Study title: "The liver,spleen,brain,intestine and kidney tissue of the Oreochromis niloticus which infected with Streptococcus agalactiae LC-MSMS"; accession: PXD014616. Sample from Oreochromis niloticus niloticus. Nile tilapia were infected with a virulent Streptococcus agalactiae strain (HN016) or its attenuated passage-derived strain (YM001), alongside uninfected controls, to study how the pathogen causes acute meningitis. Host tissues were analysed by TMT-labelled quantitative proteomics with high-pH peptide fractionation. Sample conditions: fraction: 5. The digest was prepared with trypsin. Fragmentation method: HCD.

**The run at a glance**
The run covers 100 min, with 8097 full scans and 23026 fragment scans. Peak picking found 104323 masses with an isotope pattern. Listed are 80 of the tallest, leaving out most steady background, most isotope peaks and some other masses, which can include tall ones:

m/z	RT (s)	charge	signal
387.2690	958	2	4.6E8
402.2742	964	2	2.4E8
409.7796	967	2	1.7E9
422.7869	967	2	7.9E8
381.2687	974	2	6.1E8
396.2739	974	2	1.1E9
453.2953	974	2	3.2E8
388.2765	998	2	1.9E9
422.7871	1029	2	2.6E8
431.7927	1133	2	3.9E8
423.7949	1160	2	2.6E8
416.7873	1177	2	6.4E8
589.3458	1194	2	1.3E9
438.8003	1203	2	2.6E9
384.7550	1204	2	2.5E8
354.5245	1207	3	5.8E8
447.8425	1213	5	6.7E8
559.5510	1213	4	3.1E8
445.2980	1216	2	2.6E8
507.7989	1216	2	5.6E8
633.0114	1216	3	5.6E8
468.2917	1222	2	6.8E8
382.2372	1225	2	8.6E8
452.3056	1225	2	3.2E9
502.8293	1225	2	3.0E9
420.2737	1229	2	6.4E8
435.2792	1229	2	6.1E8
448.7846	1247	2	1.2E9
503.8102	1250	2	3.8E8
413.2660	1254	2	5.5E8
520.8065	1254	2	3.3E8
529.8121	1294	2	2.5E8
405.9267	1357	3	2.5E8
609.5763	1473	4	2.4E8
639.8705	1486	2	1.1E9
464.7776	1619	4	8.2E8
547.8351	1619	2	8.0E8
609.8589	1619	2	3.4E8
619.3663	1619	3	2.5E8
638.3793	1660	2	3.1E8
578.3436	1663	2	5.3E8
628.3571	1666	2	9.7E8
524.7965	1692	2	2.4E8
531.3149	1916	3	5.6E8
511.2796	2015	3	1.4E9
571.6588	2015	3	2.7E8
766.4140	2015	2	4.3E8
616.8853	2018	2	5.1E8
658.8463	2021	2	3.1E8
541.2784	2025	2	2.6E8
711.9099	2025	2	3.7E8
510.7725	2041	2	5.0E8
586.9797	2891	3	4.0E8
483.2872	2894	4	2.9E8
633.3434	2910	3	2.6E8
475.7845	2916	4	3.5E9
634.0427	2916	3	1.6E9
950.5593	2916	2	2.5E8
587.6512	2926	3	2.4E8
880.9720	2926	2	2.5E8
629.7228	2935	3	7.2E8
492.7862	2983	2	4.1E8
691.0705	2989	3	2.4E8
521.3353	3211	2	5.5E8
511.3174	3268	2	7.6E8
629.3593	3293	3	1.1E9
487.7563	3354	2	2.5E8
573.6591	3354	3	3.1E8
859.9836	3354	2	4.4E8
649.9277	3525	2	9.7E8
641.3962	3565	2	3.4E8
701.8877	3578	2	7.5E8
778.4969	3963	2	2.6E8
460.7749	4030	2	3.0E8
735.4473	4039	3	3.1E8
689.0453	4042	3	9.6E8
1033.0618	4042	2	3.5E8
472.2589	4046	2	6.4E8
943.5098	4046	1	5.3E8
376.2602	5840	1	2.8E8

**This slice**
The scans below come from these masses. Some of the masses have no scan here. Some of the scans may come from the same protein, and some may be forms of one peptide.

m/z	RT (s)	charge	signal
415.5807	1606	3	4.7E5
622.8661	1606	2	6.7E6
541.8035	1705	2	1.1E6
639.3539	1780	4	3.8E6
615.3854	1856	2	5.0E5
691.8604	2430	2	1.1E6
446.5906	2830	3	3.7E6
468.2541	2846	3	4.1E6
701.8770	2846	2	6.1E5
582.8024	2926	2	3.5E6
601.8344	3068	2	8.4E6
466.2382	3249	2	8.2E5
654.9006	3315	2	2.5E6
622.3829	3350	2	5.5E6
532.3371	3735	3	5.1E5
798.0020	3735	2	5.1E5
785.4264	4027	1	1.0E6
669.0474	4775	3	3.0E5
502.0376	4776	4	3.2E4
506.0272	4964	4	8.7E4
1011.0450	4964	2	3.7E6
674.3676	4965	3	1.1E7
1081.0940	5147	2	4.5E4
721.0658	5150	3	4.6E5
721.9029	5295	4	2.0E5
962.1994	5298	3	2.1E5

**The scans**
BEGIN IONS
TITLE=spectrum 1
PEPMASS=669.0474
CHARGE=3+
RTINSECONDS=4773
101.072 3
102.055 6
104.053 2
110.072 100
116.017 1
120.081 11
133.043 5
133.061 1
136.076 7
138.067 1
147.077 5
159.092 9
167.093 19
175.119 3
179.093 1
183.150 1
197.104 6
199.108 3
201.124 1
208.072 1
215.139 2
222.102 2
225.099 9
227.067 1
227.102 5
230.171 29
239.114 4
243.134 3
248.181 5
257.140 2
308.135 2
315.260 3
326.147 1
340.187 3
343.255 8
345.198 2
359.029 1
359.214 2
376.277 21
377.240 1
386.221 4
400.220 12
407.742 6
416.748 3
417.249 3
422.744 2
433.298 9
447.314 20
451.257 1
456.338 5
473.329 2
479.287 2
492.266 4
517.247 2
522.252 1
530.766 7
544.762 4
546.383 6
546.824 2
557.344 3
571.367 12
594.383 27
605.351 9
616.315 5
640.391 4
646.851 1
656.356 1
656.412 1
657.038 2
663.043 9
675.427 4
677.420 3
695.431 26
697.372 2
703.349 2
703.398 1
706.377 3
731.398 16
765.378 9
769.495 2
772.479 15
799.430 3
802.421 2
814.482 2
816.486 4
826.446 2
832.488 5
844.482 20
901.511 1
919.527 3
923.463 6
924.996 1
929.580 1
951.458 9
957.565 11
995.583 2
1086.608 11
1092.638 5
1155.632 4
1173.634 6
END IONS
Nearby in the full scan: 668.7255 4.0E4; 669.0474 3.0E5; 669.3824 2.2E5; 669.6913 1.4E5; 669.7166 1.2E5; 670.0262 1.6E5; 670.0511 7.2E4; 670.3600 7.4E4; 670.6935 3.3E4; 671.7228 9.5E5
Rank 1: [TMT6plex]-LLDC[Carbamidomethyl]LLESHTFAK[TMT6plex], 0.99
Source protein: ARF guanine nucleotide exchange factor 2 (ARFGEF2, I3IZK2)
Fragment annotation:
376.277  y1
447.314  y2
594.383  y3
695.431  y4
832.488  y5
416.748  y5(2+)
919.527  y6
343.255  b1
456.338  b2
571.367  b3
731.398  b4
844.482  b5
957.565  b6
1086.608  b7
1173.634  b8
706.377  b10(2+)
677.420  y4-H2O
814.482  y5-H2O
407.742  y5-H2O(2+)
901.511  y6-H2O
451.257  y6-H2O(2+)
1155.632  b8-H2O
646.851  b9-H2O(2+)
697.372  b10-H2O(2+)
315.260  a1
703.398  a4
816.486  a5
663.043  prec-H2O(3+)
197.104  internal-SH-CO
215.139  internal-LE-CO
225.099  internal-SH
239.114  internal-HT
243.134  internal-LE
308.135  internal-SHT-H2O
326.147  internal-SHT
102.055  imm. E
110.072  imm. H
120.081  imm. F
133.043  imm. C(cam)
230.171  tag ion
417.249  y5(2+)+i

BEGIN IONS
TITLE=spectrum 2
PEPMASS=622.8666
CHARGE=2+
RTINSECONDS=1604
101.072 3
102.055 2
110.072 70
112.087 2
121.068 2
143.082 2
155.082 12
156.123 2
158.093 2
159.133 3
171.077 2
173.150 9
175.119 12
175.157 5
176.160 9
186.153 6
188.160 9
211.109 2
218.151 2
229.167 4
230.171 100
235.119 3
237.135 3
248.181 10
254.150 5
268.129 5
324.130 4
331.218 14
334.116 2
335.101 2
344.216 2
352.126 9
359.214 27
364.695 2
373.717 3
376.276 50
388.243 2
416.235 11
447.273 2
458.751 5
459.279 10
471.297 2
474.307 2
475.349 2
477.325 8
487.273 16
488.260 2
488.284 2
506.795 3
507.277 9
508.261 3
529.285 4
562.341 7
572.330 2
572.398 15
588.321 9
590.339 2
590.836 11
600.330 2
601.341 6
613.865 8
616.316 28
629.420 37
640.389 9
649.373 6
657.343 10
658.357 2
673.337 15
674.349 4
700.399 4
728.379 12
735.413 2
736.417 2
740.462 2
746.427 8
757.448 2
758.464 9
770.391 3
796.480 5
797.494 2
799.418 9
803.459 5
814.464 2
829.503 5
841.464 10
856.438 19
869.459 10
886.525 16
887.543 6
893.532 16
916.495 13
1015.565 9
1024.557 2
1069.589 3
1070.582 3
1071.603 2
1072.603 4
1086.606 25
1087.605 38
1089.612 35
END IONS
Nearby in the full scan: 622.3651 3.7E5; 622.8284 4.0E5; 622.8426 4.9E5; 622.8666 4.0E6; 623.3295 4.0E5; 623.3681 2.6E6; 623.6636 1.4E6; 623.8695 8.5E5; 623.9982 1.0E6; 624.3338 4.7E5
Rank 1: [TMT6plex]-EGAEGPVK[TMT6plex], 0.99
Source protein: MICOS complex subunit MIC60 (IMMT, I3KLN2)
Fragment annotation:
376.276  y1
475.349  y2
572.398  y3
629.420  y4
758.464  y5
829.503  y6
886.525  y7
359.214  b1
416.235  b2
487.273  b3
616.316  b4
673.337  b5
770.391  b6
869.459  b7
331.218  a1
388.243  a2
459.279  a3
588.321  a4
841.464  a7
613.865  prec-H2O(2+)
254.150  internal-GPV
102.055  imm. E
230.171  tag ion

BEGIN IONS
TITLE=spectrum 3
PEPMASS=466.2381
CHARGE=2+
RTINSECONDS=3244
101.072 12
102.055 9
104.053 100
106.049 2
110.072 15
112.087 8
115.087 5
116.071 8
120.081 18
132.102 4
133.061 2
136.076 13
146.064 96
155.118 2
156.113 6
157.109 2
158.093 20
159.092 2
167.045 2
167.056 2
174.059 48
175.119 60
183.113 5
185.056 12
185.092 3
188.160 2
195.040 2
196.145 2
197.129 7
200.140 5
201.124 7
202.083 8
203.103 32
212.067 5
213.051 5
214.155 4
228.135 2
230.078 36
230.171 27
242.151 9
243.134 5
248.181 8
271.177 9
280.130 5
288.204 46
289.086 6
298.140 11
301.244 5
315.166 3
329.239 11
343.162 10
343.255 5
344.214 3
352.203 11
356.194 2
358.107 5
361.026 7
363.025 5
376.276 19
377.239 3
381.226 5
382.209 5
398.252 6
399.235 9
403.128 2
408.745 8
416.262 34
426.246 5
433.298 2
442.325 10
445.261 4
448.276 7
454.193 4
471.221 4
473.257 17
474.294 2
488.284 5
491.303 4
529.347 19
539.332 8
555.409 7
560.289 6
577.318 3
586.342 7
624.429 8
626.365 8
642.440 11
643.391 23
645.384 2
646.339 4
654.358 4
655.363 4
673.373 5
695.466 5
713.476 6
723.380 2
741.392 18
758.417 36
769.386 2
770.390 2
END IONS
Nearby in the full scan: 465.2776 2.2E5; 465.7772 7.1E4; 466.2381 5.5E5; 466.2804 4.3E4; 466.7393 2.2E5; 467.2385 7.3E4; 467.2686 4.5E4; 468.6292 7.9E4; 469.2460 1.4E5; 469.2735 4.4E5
Rank 1: [Acetyl]-MDNIQIR, 0.99
Source protein: N-acetyltransferase 8 (nat8, I3KZF4)
Fragment annotation:
175.119  y1
288.204  y2
416.262  y3
529.347  y4
643.391  y5
758.417  y6
174.059  b1
289.086  b2
403.128  b3
157.109  y1-H2O
158.093  y1-NH3
271.177  y2-NH3
398.252  y3-H2O
399.235  y3-NH3
626.365  y5-NH3
741.392  y6-NH3
146.064  a1
200.140  internal-NI-CO
202.083  internal-DN-CO
214.155  internal-IQ-CO
228.135  internal-NI
230.078  internal-DN
242.151  internal-IQ
343.162  internal-DNI
356.194  internal-NIQ
471.221  internal-DNIQ
101.072  imm. Q
104.053  imm. M
112.087  imm. R-NH3

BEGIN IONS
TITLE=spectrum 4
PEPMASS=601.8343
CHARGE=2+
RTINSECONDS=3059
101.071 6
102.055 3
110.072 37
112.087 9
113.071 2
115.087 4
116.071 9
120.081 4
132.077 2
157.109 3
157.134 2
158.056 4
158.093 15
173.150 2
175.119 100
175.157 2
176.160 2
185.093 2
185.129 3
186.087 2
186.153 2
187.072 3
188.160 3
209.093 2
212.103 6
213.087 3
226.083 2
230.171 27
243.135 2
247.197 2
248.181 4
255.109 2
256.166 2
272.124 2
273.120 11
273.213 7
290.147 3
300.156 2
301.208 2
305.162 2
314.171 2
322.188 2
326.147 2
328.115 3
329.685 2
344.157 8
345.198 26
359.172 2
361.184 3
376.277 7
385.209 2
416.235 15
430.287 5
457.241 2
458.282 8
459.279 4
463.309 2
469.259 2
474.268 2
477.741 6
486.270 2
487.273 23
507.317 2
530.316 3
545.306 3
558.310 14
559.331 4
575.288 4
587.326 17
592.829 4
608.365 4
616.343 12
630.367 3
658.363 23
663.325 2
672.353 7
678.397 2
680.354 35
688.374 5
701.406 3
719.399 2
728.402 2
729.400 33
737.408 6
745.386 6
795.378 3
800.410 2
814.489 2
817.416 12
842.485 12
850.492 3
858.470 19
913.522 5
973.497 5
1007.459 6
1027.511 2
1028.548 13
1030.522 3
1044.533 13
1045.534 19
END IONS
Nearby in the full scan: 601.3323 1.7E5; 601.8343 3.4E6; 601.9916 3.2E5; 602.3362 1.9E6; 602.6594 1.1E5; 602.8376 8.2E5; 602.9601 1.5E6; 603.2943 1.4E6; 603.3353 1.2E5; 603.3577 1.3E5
Rank 1: [TMT6plex]-DLEAALADR, 0.99
Source protein: MICOS complex subunit MIC60 (IMMT, I3KLN2)
Fragment annotation:
175.119  y1
290.147  y2
361.184  y3
474.268  y4
545.306  y5
616.343  y6
745.386  y7
858.470  y8
345.198  b1
458.282  b2
587.326  b3
658.363  b4
729.400  b5
842.485  b6
913.522  b7
1028.548  b8
157.109  y1-H2O
158.093  y1-NH3
273.120  y2-NH3
344.157  y3-NH3
457.241  y4-NH3
430.287  a2
559.331  a3
630.367  a4
701.406  a5
814.489  a6
592.829  prec-H2O(2+)
157.134  internal-AL-CO
185.129  internal-AL
187.072  internal-AD
243.135  internal-LE
256.166  internal-AAL
272.124  internal-EAA
300.156  internal-LAD
314.171  internal-LEA
385.209  internal-LEAA
102.055  imm. E
112.087  imm. R-NH3
230.171  tag ion

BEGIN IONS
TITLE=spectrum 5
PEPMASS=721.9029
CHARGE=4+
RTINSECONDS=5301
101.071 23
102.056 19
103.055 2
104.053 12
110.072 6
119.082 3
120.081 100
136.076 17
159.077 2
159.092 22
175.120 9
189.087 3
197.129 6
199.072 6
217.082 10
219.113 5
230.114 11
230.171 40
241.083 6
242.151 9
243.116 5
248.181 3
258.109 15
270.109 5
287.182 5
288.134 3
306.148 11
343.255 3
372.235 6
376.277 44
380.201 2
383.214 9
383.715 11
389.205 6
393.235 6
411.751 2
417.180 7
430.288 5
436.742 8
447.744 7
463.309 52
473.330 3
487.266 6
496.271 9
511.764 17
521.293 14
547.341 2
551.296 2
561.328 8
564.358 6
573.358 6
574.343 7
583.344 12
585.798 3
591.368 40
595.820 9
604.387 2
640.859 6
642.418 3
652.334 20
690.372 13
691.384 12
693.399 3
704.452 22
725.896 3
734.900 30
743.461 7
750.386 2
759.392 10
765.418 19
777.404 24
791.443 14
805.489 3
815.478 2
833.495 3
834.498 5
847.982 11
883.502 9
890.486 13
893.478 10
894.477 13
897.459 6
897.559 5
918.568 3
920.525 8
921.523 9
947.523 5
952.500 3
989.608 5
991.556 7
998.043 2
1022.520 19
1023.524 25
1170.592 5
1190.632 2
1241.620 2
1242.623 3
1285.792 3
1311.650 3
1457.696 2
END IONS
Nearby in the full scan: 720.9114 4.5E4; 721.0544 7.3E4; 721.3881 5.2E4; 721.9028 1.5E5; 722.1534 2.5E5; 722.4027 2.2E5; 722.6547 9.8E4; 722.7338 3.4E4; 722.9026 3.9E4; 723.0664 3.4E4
Rank 1: [TMT6plex]-SIMESITQALLSTDK[TMT6plex]DETSK[TMT6plex], 0.99
Source protein: Exocyst complex component 8 (EXOC8, I3KPK8)
Fragment annotation:
376.277  y1
463.309  y2
564.358  y3
693.399  y4
583.344  y6(2+)
640.859  y7(2+)
691.384  y8(2+)
734.900  y9(2+)
791.443  y10(2+)
847.982  y11(2+)
883.502  y12(2+)
947.523  y13(2+)
430.288  b2
561.328  b3
690.372  b4
777.404  b5
890.486  b6
1190.632  b9
574.343  y6-H2O(2+)
725.896  y9-H2O(2+)
759.392  b5-H2O
101.071  imm. Q
102.056  imm. E
104.053  imm. M
230.171  tag ion
Likely also present: [TMT6plex]-YQMLQEFASELQSK[TMT6plex] [z=3] - b2 521.293, y3 591.368, b3 652.334, y4 704.452, b4 765.418, y5 833.495, b5 893.478, y6 920.525, b6 1022.520

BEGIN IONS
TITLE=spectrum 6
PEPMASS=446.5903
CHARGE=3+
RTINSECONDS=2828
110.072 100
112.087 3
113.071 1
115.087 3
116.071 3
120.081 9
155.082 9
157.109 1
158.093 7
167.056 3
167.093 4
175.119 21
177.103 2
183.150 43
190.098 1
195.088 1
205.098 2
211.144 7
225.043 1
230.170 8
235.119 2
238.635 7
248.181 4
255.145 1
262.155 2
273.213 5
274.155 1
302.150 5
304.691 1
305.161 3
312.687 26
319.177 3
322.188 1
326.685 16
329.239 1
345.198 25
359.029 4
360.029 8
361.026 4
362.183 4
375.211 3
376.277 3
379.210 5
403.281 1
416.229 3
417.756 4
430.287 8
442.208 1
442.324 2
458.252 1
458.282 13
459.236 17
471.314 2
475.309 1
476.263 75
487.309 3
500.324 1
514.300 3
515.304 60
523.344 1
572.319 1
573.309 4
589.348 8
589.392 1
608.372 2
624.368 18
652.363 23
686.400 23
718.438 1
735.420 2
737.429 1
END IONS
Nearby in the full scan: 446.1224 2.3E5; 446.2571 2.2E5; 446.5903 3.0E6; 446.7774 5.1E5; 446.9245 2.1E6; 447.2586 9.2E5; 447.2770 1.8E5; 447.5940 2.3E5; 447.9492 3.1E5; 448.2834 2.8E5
Rank 1: [TMT6plex]-DIGHPLPGFR, 0.99
Source protein: Plastin-3 (PLS3, A0A669DFM8)
Fragment annotation:
175.119  y1
322.188  y2
379.210  y3
476.263  y4
238.635  y4(2+)
589.348  y5
686.400  y6
345.198  b1
458.282  b2
515.304  b3
652.363  b4
326.685  b4(2+)
375.211  b5(2+)
157.109  y1-H2O
158.093  y1-NH3
305.161  y2-NH3
362.183  y3-NH3
458.252  y4-H2O
459.236  y4-NH3
572.319  y5-NH3
430.287  a2
487.309  a3
624.368  a4
155.082  internal-PG
167.093  internal-GH-CO
177.103  internal-GF-CO
183.150  internal-PL-CO
195.088  internal-GH
205.098  internal-GF
211.144  internal-PL
235.119  internal-HP
302.150  internal-PGF
110.072  imm. H
112.087  imm. R-NH3
120.081  imm. F
230.170  tag ion

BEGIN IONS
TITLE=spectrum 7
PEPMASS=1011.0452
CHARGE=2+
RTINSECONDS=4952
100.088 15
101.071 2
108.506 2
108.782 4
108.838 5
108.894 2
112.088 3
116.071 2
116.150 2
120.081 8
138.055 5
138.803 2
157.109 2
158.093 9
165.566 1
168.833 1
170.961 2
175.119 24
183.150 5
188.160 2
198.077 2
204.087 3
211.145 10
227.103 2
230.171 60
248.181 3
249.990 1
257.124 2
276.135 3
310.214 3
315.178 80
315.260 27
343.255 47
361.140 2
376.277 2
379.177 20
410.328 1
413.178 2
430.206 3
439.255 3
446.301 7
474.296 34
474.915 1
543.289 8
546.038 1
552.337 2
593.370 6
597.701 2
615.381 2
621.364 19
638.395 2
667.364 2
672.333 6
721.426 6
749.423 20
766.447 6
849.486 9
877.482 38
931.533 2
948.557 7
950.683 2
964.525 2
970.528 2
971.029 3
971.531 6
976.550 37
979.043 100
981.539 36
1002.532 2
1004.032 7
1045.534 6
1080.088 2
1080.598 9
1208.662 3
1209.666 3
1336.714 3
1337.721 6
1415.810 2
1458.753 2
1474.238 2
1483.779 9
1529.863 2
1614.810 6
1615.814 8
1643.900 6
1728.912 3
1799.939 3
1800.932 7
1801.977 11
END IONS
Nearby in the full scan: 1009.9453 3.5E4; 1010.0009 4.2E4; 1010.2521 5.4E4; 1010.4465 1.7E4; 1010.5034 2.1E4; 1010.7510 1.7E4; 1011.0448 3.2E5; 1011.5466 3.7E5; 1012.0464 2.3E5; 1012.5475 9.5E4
Rank 1: [TMT6plex]-LMFQQVPLVEIDGM[Oxidation]R, 0.99
Source protein: Glutathione S-transferase (LOC100707162, A0A669EXM3)
Fragment annotation:
175.119  y1
379.177  y3
1045.534  y9
343.255  b1
474.296  b2
621.364  b3
749.423  b4
877.482  b5
976.550  b6
157.109  y1-H2O
158.093  y1-NH3
315.178  y3-CH4SO
430.206  y4-CH4SO
543.289  y5-CH4SO
672.333  y6-CH4SO
981.539  y9-CH4SO
1208.662  y11-CH4SO
315.260  a1
446.301  a2
593.370  a3
721.426  a4
849.486  a5
948.557  a6
979.043  prec-CH4SO(2+)
1002.532  prec-NH3(2+)
310.214  internal-VPL
439.255  internal-PLVE
552.337  internal-PLVEI
667.364  internal-PLVEID
101.071  imm. Q
112.088  imm. R-NH3
120.081  imm. F
230.171  tag ion
1209.666  y11-CH4SO+i

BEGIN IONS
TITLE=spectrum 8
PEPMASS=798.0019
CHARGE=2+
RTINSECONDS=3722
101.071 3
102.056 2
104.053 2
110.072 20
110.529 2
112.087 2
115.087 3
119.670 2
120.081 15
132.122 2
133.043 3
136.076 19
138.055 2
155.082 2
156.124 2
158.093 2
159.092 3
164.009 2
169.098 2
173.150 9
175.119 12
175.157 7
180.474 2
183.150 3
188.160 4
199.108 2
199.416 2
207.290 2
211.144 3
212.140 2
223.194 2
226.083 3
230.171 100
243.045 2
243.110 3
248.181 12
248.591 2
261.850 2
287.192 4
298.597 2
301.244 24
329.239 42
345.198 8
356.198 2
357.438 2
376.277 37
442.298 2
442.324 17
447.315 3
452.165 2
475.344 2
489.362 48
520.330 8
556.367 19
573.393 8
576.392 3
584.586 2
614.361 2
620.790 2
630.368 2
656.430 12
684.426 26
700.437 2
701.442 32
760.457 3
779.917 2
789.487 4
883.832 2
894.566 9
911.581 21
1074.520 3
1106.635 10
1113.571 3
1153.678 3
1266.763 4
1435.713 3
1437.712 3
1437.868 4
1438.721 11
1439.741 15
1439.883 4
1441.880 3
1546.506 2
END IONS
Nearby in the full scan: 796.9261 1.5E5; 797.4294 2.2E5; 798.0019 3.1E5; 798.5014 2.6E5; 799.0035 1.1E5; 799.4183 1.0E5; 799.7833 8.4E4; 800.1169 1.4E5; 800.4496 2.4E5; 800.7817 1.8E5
Rank 1: [TMT6plex]-VINQPLPDLK[TMT6plex], 0.99
Source protein: Microtubule-associated protein (I3K6X3)
Fragment annotation:
376.277  y1
489.362  y2
701.442  y4
911.581  y6
1153.678  y8
1266.763  y9
329.239  b1
442.324  b2
556.367  b3
684.426  b4
894.566  b6
1106.635  b8
301.244  a1
656.430  a4
789.487  prec-NH3(2+)
183.150  internal-PL-CO
211.144  internal-PL
243.110  internal-NQ
101.071  imm. Q
230.171  tag ion

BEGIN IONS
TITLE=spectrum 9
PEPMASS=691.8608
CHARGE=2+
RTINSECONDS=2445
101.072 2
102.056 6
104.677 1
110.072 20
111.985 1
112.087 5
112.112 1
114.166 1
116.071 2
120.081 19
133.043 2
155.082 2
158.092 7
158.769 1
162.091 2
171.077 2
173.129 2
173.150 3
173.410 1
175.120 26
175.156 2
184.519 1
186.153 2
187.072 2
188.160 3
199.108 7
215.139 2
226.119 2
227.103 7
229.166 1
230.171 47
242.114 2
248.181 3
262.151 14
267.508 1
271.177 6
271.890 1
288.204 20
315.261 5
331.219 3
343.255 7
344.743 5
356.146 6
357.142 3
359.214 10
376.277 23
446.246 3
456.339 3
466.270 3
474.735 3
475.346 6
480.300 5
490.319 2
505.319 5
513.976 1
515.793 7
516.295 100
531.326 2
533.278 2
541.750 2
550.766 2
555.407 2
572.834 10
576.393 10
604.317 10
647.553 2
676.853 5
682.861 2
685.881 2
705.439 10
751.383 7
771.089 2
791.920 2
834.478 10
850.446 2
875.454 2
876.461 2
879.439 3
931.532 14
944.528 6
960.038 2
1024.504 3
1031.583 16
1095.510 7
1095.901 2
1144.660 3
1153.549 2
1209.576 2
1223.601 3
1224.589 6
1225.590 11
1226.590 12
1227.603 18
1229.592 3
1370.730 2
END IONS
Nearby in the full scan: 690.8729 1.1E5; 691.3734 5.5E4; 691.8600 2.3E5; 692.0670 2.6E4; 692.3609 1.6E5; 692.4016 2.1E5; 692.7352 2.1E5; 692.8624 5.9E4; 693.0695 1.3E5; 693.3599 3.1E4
Rank 1: [TMT6plex]-ESSAFQSELR, 0.99
Source protein: Ubiquitin protein ligase E3 component n-recognin 4 (UBR4, I3J104)
Fragment annotation:
175.120  y1
288.204  y2
850.446  y7
1024.504  y9
359.214  b1
446.246  b2
533.278  b3
604.317  b4
751.383  b5
879.439  b6
1095.510  b8
158.092  y1-NH3
271.177  y2-NH3
331.219  a1
682.861  prec-H2O(2+)
101.072  imm. Q
102.056  imm. E
112.087  imm. R-NH3
120.081  imm. F
230.171  tag ion

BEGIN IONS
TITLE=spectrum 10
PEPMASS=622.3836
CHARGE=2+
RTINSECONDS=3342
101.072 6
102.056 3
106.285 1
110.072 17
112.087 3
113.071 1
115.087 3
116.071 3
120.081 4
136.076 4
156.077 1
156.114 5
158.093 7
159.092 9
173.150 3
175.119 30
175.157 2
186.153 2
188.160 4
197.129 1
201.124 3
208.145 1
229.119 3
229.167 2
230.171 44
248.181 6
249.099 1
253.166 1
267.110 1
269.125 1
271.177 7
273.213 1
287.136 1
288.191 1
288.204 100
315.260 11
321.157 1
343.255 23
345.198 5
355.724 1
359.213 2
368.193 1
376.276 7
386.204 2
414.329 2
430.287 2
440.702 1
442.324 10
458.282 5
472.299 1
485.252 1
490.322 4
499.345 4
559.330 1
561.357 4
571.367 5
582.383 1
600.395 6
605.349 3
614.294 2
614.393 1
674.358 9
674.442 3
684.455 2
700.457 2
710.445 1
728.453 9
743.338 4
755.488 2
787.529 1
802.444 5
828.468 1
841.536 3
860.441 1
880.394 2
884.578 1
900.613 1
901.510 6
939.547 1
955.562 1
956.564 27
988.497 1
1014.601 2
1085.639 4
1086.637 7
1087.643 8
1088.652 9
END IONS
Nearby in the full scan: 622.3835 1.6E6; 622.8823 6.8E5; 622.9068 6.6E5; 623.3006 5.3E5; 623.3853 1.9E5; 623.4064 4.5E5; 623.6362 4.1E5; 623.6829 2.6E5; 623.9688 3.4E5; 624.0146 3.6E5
Rank 1: [TMT6plex]-LVGTQIDLR, 0.90; [TMT6plex]-LVGTQLDLR, 0.05
I/L variants: identical fragment masses.
Source protein: a variant or close relative of Cell division control protein 42 homolog (cdc42l, A0A669E8T3)
Fragment annotation for the first candidate:
175.119  y1
288.204  y2
802.444  y7
901.510  y8
343.255  b1
442.324  b2
499.345  b3
600.395  b4
728.453  b5
841.536  b6
956.564  b7
158.093  y1-NH3
271.177  y2-NH3
386.204  y3-NH3
582.383  b4-H2O
710.445  b5-H2O
315.260  a1
414.329  a2
700.457  a5
201.124  internal-ID-CO
229.119  internal-ID
269.125  internal-GTQ-H2O
287.136  internal-GTQ
101.072  imm. Q
112.087  imm. R-NH3
230.171  tag ion

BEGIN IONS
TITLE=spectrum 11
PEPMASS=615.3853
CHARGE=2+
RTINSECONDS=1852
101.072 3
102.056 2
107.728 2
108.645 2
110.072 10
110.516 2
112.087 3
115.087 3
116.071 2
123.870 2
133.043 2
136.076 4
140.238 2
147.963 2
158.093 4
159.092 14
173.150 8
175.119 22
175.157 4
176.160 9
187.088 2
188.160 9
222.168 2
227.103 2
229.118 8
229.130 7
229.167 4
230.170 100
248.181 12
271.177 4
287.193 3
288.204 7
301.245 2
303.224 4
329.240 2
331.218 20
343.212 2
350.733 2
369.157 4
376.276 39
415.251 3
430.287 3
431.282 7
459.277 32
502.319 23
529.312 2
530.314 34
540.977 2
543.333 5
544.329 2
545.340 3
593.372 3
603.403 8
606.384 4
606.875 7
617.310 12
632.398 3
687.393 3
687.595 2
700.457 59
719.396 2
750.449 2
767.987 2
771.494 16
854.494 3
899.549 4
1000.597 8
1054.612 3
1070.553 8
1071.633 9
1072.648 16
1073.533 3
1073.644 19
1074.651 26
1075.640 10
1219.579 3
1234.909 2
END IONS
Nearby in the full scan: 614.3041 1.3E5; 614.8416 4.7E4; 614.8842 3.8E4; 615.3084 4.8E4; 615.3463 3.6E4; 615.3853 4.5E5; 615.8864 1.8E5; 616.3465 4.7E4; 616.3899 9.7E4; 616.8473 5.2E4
Rank 1: [TMT6plex]-TQAPGGLK[TMT6plex], 0.65
Source protein: Ubiquitin carboxyl-terminal hydrolase 24 (USP24, I3J3T4), if the peptide is right
Fragment annotation:
376.276  y1
603.403  y4
700.457  y5
350.733  y5(2+)
771.494  y6
899.549  y7
331.218  b1
459.277  b2
530.314  b3
854.494  b7
303.224  a1
431.282  a2
502.319  a3
606.384  prec-H2O(2+)
606.875  prec-NH3(2+)
101.072  imm. Q
230.170  tag ion

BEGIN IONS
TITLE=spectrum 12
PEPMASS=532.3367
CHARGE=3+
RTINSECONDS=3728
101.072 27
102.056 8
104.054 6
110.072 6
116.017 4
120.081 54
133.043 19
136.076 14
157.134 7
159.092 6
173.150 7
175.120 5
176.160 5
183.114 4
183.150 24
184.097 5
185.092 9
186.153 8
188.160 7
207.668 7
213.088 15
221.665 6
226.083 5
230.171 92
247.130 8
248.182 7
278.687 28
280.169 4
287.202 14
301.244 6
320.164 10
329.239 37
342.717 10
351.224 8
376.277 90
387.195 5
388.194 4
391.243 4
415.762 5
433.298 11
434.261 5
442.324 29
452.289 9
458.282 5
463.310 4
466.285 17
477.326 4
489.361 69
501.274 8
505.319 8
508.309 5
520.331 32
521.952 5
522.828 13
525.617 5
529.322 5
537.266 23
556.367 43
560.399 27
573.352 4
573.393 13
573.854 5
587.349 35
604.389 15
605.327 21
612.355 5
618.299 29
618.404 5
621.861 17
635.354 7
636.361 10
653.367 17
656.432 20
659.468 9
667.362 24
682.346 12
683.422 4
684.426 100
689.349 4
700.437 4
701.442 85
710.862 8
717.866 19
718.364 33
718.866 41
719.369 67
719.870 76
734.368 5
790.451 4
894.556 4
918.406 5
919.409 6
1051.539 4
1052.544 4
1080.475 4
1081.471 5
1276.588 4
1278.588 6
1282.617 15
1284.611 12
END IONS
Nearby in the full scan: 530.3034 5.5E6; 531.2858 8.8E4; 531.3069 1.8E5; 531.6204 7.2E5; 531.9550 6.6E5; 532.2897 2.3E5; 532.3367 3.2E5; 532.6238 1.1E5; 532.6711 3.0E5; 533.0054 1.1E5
Same neutral mass as scan 8, in a different charge state and at about the same time. Recurring here: that scan's b1, b2, b3, b4, b6, y1, y2 and y4.
Rank 1: [TMT6plex]-VINQPLPDLK[TMT6plex], 0.99
Source protein: Microtubule-associated protein (I3K6X3)
Fragment annotation:
376.277  y1
489.361  y2
604.389  y3
701.442  y4
351.224  y4(2+)
329.239  b1
442.324  b2
556.367  b3
684.426  b4
894.556  b6
301.244  a1
656.432  a4
101.072  imm. Q
230.171  tag ion

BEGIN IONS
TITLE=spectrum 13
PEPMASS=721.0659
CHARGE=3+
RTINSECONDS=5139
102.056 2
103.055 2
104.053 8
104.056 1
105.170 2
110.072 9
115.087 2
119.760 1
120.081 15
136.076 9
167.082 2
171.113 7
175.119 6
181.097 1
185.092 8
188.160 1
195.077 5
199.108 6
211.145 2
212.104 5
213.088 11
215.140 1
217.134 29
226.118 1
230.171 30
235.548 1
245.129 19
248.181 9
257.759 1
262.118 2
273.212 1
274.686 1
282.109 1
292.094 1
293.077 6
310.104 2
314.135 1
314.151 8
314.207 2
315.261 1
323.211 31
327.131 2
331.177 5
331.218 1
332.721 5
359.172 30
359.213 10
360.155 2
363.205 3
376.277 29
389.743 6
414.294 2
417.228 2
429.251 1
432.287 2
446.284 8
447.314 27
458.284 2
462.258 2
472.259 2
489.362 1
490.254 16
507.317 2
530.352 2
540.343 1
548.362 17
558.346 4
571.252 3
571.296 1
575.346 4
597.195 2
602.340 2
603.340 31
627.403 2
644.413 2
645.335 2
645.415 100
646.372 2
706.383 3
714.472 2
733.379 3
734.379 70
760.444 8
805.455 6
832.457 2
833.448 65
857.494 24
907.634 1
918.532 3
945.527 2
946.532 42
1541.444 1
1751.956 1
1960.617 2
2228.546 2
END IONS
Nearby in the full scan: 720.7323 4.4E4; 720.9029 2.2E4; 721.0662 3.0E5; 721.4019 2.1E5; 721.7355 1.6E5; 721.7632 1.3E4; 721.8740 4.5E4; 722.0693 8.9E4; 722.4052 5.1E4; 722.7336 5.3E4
Rank 1: [TMT6plex]-EMIMVLPFNPDPTAK[TMT6plex], 0.99
Source protein: Glutathione S-transferase (LOC100707162, A0A669EXM3)
Fragment annotation:
376.277  y1
447.314  y2
548.362  y3
274.686  y3(2+)
645.415  y4
323.211  y4(2+)
760.444  y5
857.494  y6
429.251  y6(2+)
359.213  b1
490.254  b2
603.340  b3
734.379  b4
833.448  b5
946.532  b6
530.352  y3-H2O
627.403  y4-H2O
314.207  y4-H2O(2+)
331.218  a1
462.258  a2
575.346  a3
706.383  a4
805.455  a5
918.532  a6
171.113  internal-PT-CO
181.097  internal-PT-H2O
185.092  internal-PD-CO
199.108  internal-PT
211.145  internal-LP
212.104  internal-NP
213.088  internal-PD
217.134  internal-PF-CO
245.129  internal-PF
262.118  internal-FN
314.135  internal-DPT
327.131  internal-NPD
359.172  internal-PFN
472.259  internal-LPFN
571.252  internal-PFNPD
102.056  imm. E
104.053  imm. M
120.081  imm. F
230.171  tag ion

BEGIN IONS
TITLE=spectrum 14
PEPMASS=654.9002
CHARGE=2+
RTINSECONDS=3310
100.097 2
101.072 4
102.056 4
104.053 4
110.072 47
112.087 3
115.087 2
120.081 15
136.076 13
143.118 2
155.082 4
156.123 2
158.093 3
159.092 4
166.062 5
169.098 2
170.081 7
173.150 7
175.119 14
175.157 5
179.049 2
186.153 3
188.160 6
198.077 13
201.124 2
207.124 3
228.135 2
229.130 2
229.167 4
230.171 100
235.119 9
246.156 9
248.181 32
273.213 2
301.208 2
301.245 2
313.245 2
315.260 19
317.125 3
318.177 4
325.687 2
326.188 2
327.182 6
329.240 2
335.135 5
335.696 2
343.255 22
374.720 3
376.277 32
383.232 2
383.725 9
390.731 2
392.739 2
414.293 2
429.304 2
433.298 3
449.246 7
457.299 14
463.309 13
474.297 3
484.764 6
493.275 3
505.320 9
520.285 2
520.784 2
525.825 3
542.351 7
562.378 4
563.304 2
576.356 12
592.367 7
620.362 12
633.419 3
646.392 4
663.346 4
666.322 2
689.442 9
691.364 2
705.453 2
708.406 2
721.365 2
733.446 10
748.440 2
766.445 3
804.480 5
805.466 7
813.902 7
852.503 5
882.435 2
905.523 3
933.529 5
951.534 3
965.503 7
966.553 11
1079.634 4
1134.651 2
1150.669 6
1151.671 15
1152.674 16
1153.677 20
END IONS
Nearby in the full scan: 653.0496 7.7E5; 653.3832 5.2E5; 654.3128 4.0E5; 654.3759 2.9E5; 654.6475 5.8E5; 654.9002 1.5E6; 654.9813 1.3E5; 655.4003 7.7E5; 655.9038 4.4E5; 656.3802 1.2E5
Rank 1: [TMT6plex]-LNYLAEK[TMT6plex], 0.60; [TMT6plex]-LNYIAEK[TMT6plex], 0.40
I/L variants: identical fragment masses.
Source protein: Glutathione S-transferase (LOC100707162, A0A669EXM3)
Fragment annotation for the first candidate:
376.277  y1
505.320  y2
576.356  y3
689.442  y4
852.503  y5
966.553  y6
343.255  b1
457.299  b2
620.362  b3
733.446  b4
804.480  b5
933.529  b6
315.260  a1
429.304  a2
592.367  a3
705.453  a4
646.392  prec-NH3(2+)
102.056  imm. E
136.076  imm. Y
230.171  tag ion

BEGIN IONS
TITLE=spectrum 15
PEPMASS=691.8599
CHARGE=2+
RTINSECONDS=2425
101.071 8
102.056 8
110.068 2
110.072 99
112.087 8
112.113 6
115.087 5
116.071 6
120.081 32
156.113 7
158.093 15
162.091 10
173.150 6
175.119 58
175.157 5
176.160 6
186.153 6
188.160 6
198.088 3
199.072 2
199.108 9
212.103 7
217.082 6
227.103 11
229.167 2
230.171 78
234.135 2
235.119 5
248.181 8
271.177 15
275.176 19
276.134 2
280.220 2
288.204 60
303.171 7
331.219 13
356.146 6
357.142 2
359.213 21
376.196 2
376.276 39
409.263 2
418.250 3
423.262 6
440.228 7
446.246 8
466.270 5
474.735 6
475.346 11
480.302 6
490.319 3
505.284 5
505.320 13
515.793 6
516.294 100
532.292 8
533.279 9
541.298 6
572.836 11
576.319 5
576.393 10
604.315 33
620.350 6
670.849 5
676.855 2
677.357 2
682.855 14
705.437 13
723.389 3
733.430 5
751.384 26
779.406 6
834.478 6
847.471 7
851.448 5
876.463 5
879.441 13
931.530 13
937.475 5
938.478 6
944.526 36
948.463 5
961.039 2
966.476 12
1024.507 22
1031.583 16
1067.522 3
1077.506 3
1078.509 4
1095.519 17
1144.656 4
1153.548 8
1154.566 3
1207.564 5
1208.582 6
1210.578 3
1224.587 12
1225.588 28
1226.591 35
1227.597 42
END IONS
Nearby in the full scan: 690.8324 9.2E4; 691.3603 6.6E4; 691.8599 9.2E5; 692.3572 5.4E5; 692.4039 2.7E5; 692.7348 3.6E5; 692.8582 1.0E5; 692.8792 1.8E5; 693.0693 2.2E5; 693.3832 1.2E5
The same precursor as scan 9 and at about the same time. Recurring here: that scan's b3, b4, b5, b6, b8, y1, y2 and y9.
Rank 1: [TMT6plex]-ESSAFQSELR, 0.99
Source protein: Ubiquitin protein ligase E3 component n-recognin 4 (UBR4, I3J104)
Fragment annotation:
175.119  y1
288.204  y2
779.406  y6
937.475  y8
1024.507  y9
359.213  b1
446.246  b2
533.279  b3
604.315  b4
751.384  b5
879.441  b6
966.476  b7
1095.519  b8
158.093  y1-NH3
271.177  y2-NH3
948.463  b7-H2O
1077.506  b8-H2O
331.219  a1
418.250  a2
505.284  a3
576.319  a4
723.389  a5
851.448  a6
938.478  a7
1067.522  a8
682.855  prec-H2O(2+)
101.071  imm. Q
102.056  imm. E
112.087  imm. R-NH3
120.081  imm. F
230.171  tag ion

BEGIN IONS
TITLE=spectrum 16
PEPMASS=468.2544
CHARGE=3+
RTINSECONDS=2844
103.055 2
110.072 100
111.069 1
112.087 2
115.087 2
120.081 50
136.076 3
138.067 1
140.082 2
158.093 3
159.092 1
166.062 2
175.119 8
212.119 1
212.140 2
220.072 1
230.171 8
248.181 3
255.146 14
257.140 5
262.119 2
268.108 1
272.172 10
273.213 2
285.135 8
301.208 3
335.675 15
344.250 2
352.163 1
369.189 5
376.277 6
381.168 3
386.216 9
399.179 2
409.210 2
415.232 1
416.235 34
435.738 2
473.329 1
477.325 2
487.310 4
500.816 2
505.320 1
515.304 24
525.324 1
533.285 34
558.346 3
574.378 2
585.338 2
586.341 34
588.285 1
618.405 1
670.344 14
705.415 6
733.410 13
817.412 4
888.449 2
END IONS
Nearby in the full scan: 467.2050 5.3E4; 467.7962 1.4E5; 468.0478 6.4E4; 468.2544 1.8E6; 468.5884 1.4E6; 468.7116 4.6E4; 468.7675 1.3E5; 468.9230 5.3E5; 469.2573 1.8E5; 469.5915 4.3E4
Rank 1: [TMT6plex]-ADVAFHFNPR, 0.99
Source protein: Galectin (lgals8a, I3KRC7)
Fragment annotation:
175.119  y1
272.172  y2
386.216  y3
533.285  y4
670.344  y5
335.675  y5(2+)
817.412  y6
409.210  y6(2+)
888.449  y7
301.208  b1
416.235  b2
515.304  b3
586.341  b4
733.410  b5
435.738  b6(2+)
158.093  y1-NH3
255.146  y2-NH3
369.189  y3-NH3
273.213  a1
487.310  a3
558.346  a4
705.415  a5
257.140  internal-FH-CO
262.119  internal-FN
285.135  internal-FH
399.179  internal-HFN
110.072  imm. H
112.087  imm. R-NH3
120.081  imm. F
230.171  tag ion

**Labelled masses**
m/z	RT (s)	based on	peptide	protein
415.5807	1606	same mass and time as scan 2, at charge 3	[TMT6plex]-EGAEGPVK[TMT6plex]	IMMT
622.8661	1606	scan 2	[TMT6plex]-EGAEGPVK[TMT6plex]	IMMT
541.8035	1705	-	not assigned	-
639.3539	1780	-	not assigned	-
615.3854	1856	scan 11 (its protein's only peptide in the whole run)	[TMT6plex]-TQAPGGLK[TMT6plex] (uncertain)	USP24, if the peptide is right (rests on one peptide)
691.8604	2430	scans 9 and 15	[TMT6plex]-ESSAFQSELR	UBR4
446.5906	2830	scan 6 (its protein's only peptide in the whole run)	[TMT6plex]-DIGHPLPGFR	PLS3 (rests on one peptide)
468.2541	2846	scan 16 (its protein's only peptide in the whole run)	[TMT6plex]-ADVAFHFNPR	lgals8a (rests on one peptide)
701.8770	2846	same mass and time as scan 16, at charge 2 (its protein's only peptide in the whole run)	[TMT6plex]-ADVAFHFNPR	lgals8a (rests on one peptide)
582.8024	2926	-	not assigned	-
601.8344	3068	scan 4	[TMT6plex]-DLEAALADR	IMMT
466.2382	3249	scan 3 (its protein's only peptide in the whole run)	[Acetyl]-MDNIQIR	nat8 (rests on one peptide)
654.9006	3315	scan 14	[TMT6plex]-LNYLAEK[TMT6plex] (I or L uncertain)	Glutathione S-transferase (A0A669EXM3)
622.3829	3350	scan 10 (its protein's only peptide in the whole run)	[TMT6plex]-LVGTQIDLR	a variant or close relative of cdc42l (rests on one peptide)
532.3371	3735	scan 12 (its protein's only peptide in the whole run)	[TMT6plex]-VINQPLPDLK[TMT6plex]	Microtubule-associated protein (I3K6X3) (rests on one peptide)
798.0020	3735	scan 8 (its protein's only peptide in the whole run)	[TMT6plex]-VINQPLPDLK[TMT6plex]	Microtubule-associated protein (I3K6X3) (rests on one peptide)
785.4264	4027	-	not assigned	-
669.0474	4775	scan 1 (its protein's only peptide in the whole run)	[TMT6plex]-LLDC[Carbamidomethyl]LLESHTFAK[TMT6plex]	ARFGEF2 (rests on one peptide)
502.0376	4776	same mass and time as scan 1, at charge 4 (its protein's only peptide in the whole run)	[TMT6plex]-LLDC[Carbamidomethyl]LLESHTFAK[TMT6plex]	ARFGEF2 (rests on one peptide)
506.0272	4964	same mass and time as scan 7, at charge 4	[TMT6plex]-LMFQQVPLVEIDGM[Oxidation]R	Glutathione S-transferase (A0A669EXM3)
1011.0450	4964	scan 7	[TMT6plex]-LMFQQVPLVEIDGM[Oxidation]R	Glutathione S-transferase (A0A669EXM3)
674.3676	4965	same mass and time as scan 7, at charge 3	[TMT6plex]-LMFQQVPLVEIDGM[Oxidation]R	Glutathione S-transferase (A0A669EXM3)
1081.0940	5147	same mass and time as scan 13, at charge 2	[TMT6plex]-EMIMVLPFNPDPTAK[TMT6plex]	Glutathione S-transferase (A0A669EXM3)
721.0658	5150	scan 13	[TMT6plex]-EMIMVLPFNPDPTAK[TMT6plex]	Glutathione S-transferase (A0A669EXM3)
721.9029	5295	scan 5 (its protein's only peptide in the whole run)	[TMT6plex]-SIMESITQALLSTDK[TMT6plex]DETSK[TMT6plex]	EXOC8 (rests on one peptide)
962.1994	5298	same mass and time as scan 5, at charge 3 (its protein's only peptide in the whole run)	[TMT6plex]-SIMESITQALLSTDK[TMT6plex]DETSK[TMT6plex]	EXOC8 (rests on one peptide)

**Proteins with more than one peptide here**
- Scans 2 and 4: 2 peptides of MICOS complex subunit MIC60 (IMMT, I3KLN2). These scans cover residues 121-128 and 284-292 of its 759 residues.
- Scans 7, 13 and 14: 3 peptides of Glutathione S-transferase (LOC100707162, A0A669EXM3). These scans cover residues 136-150, 158-164 and 190-204 of its 336 residues.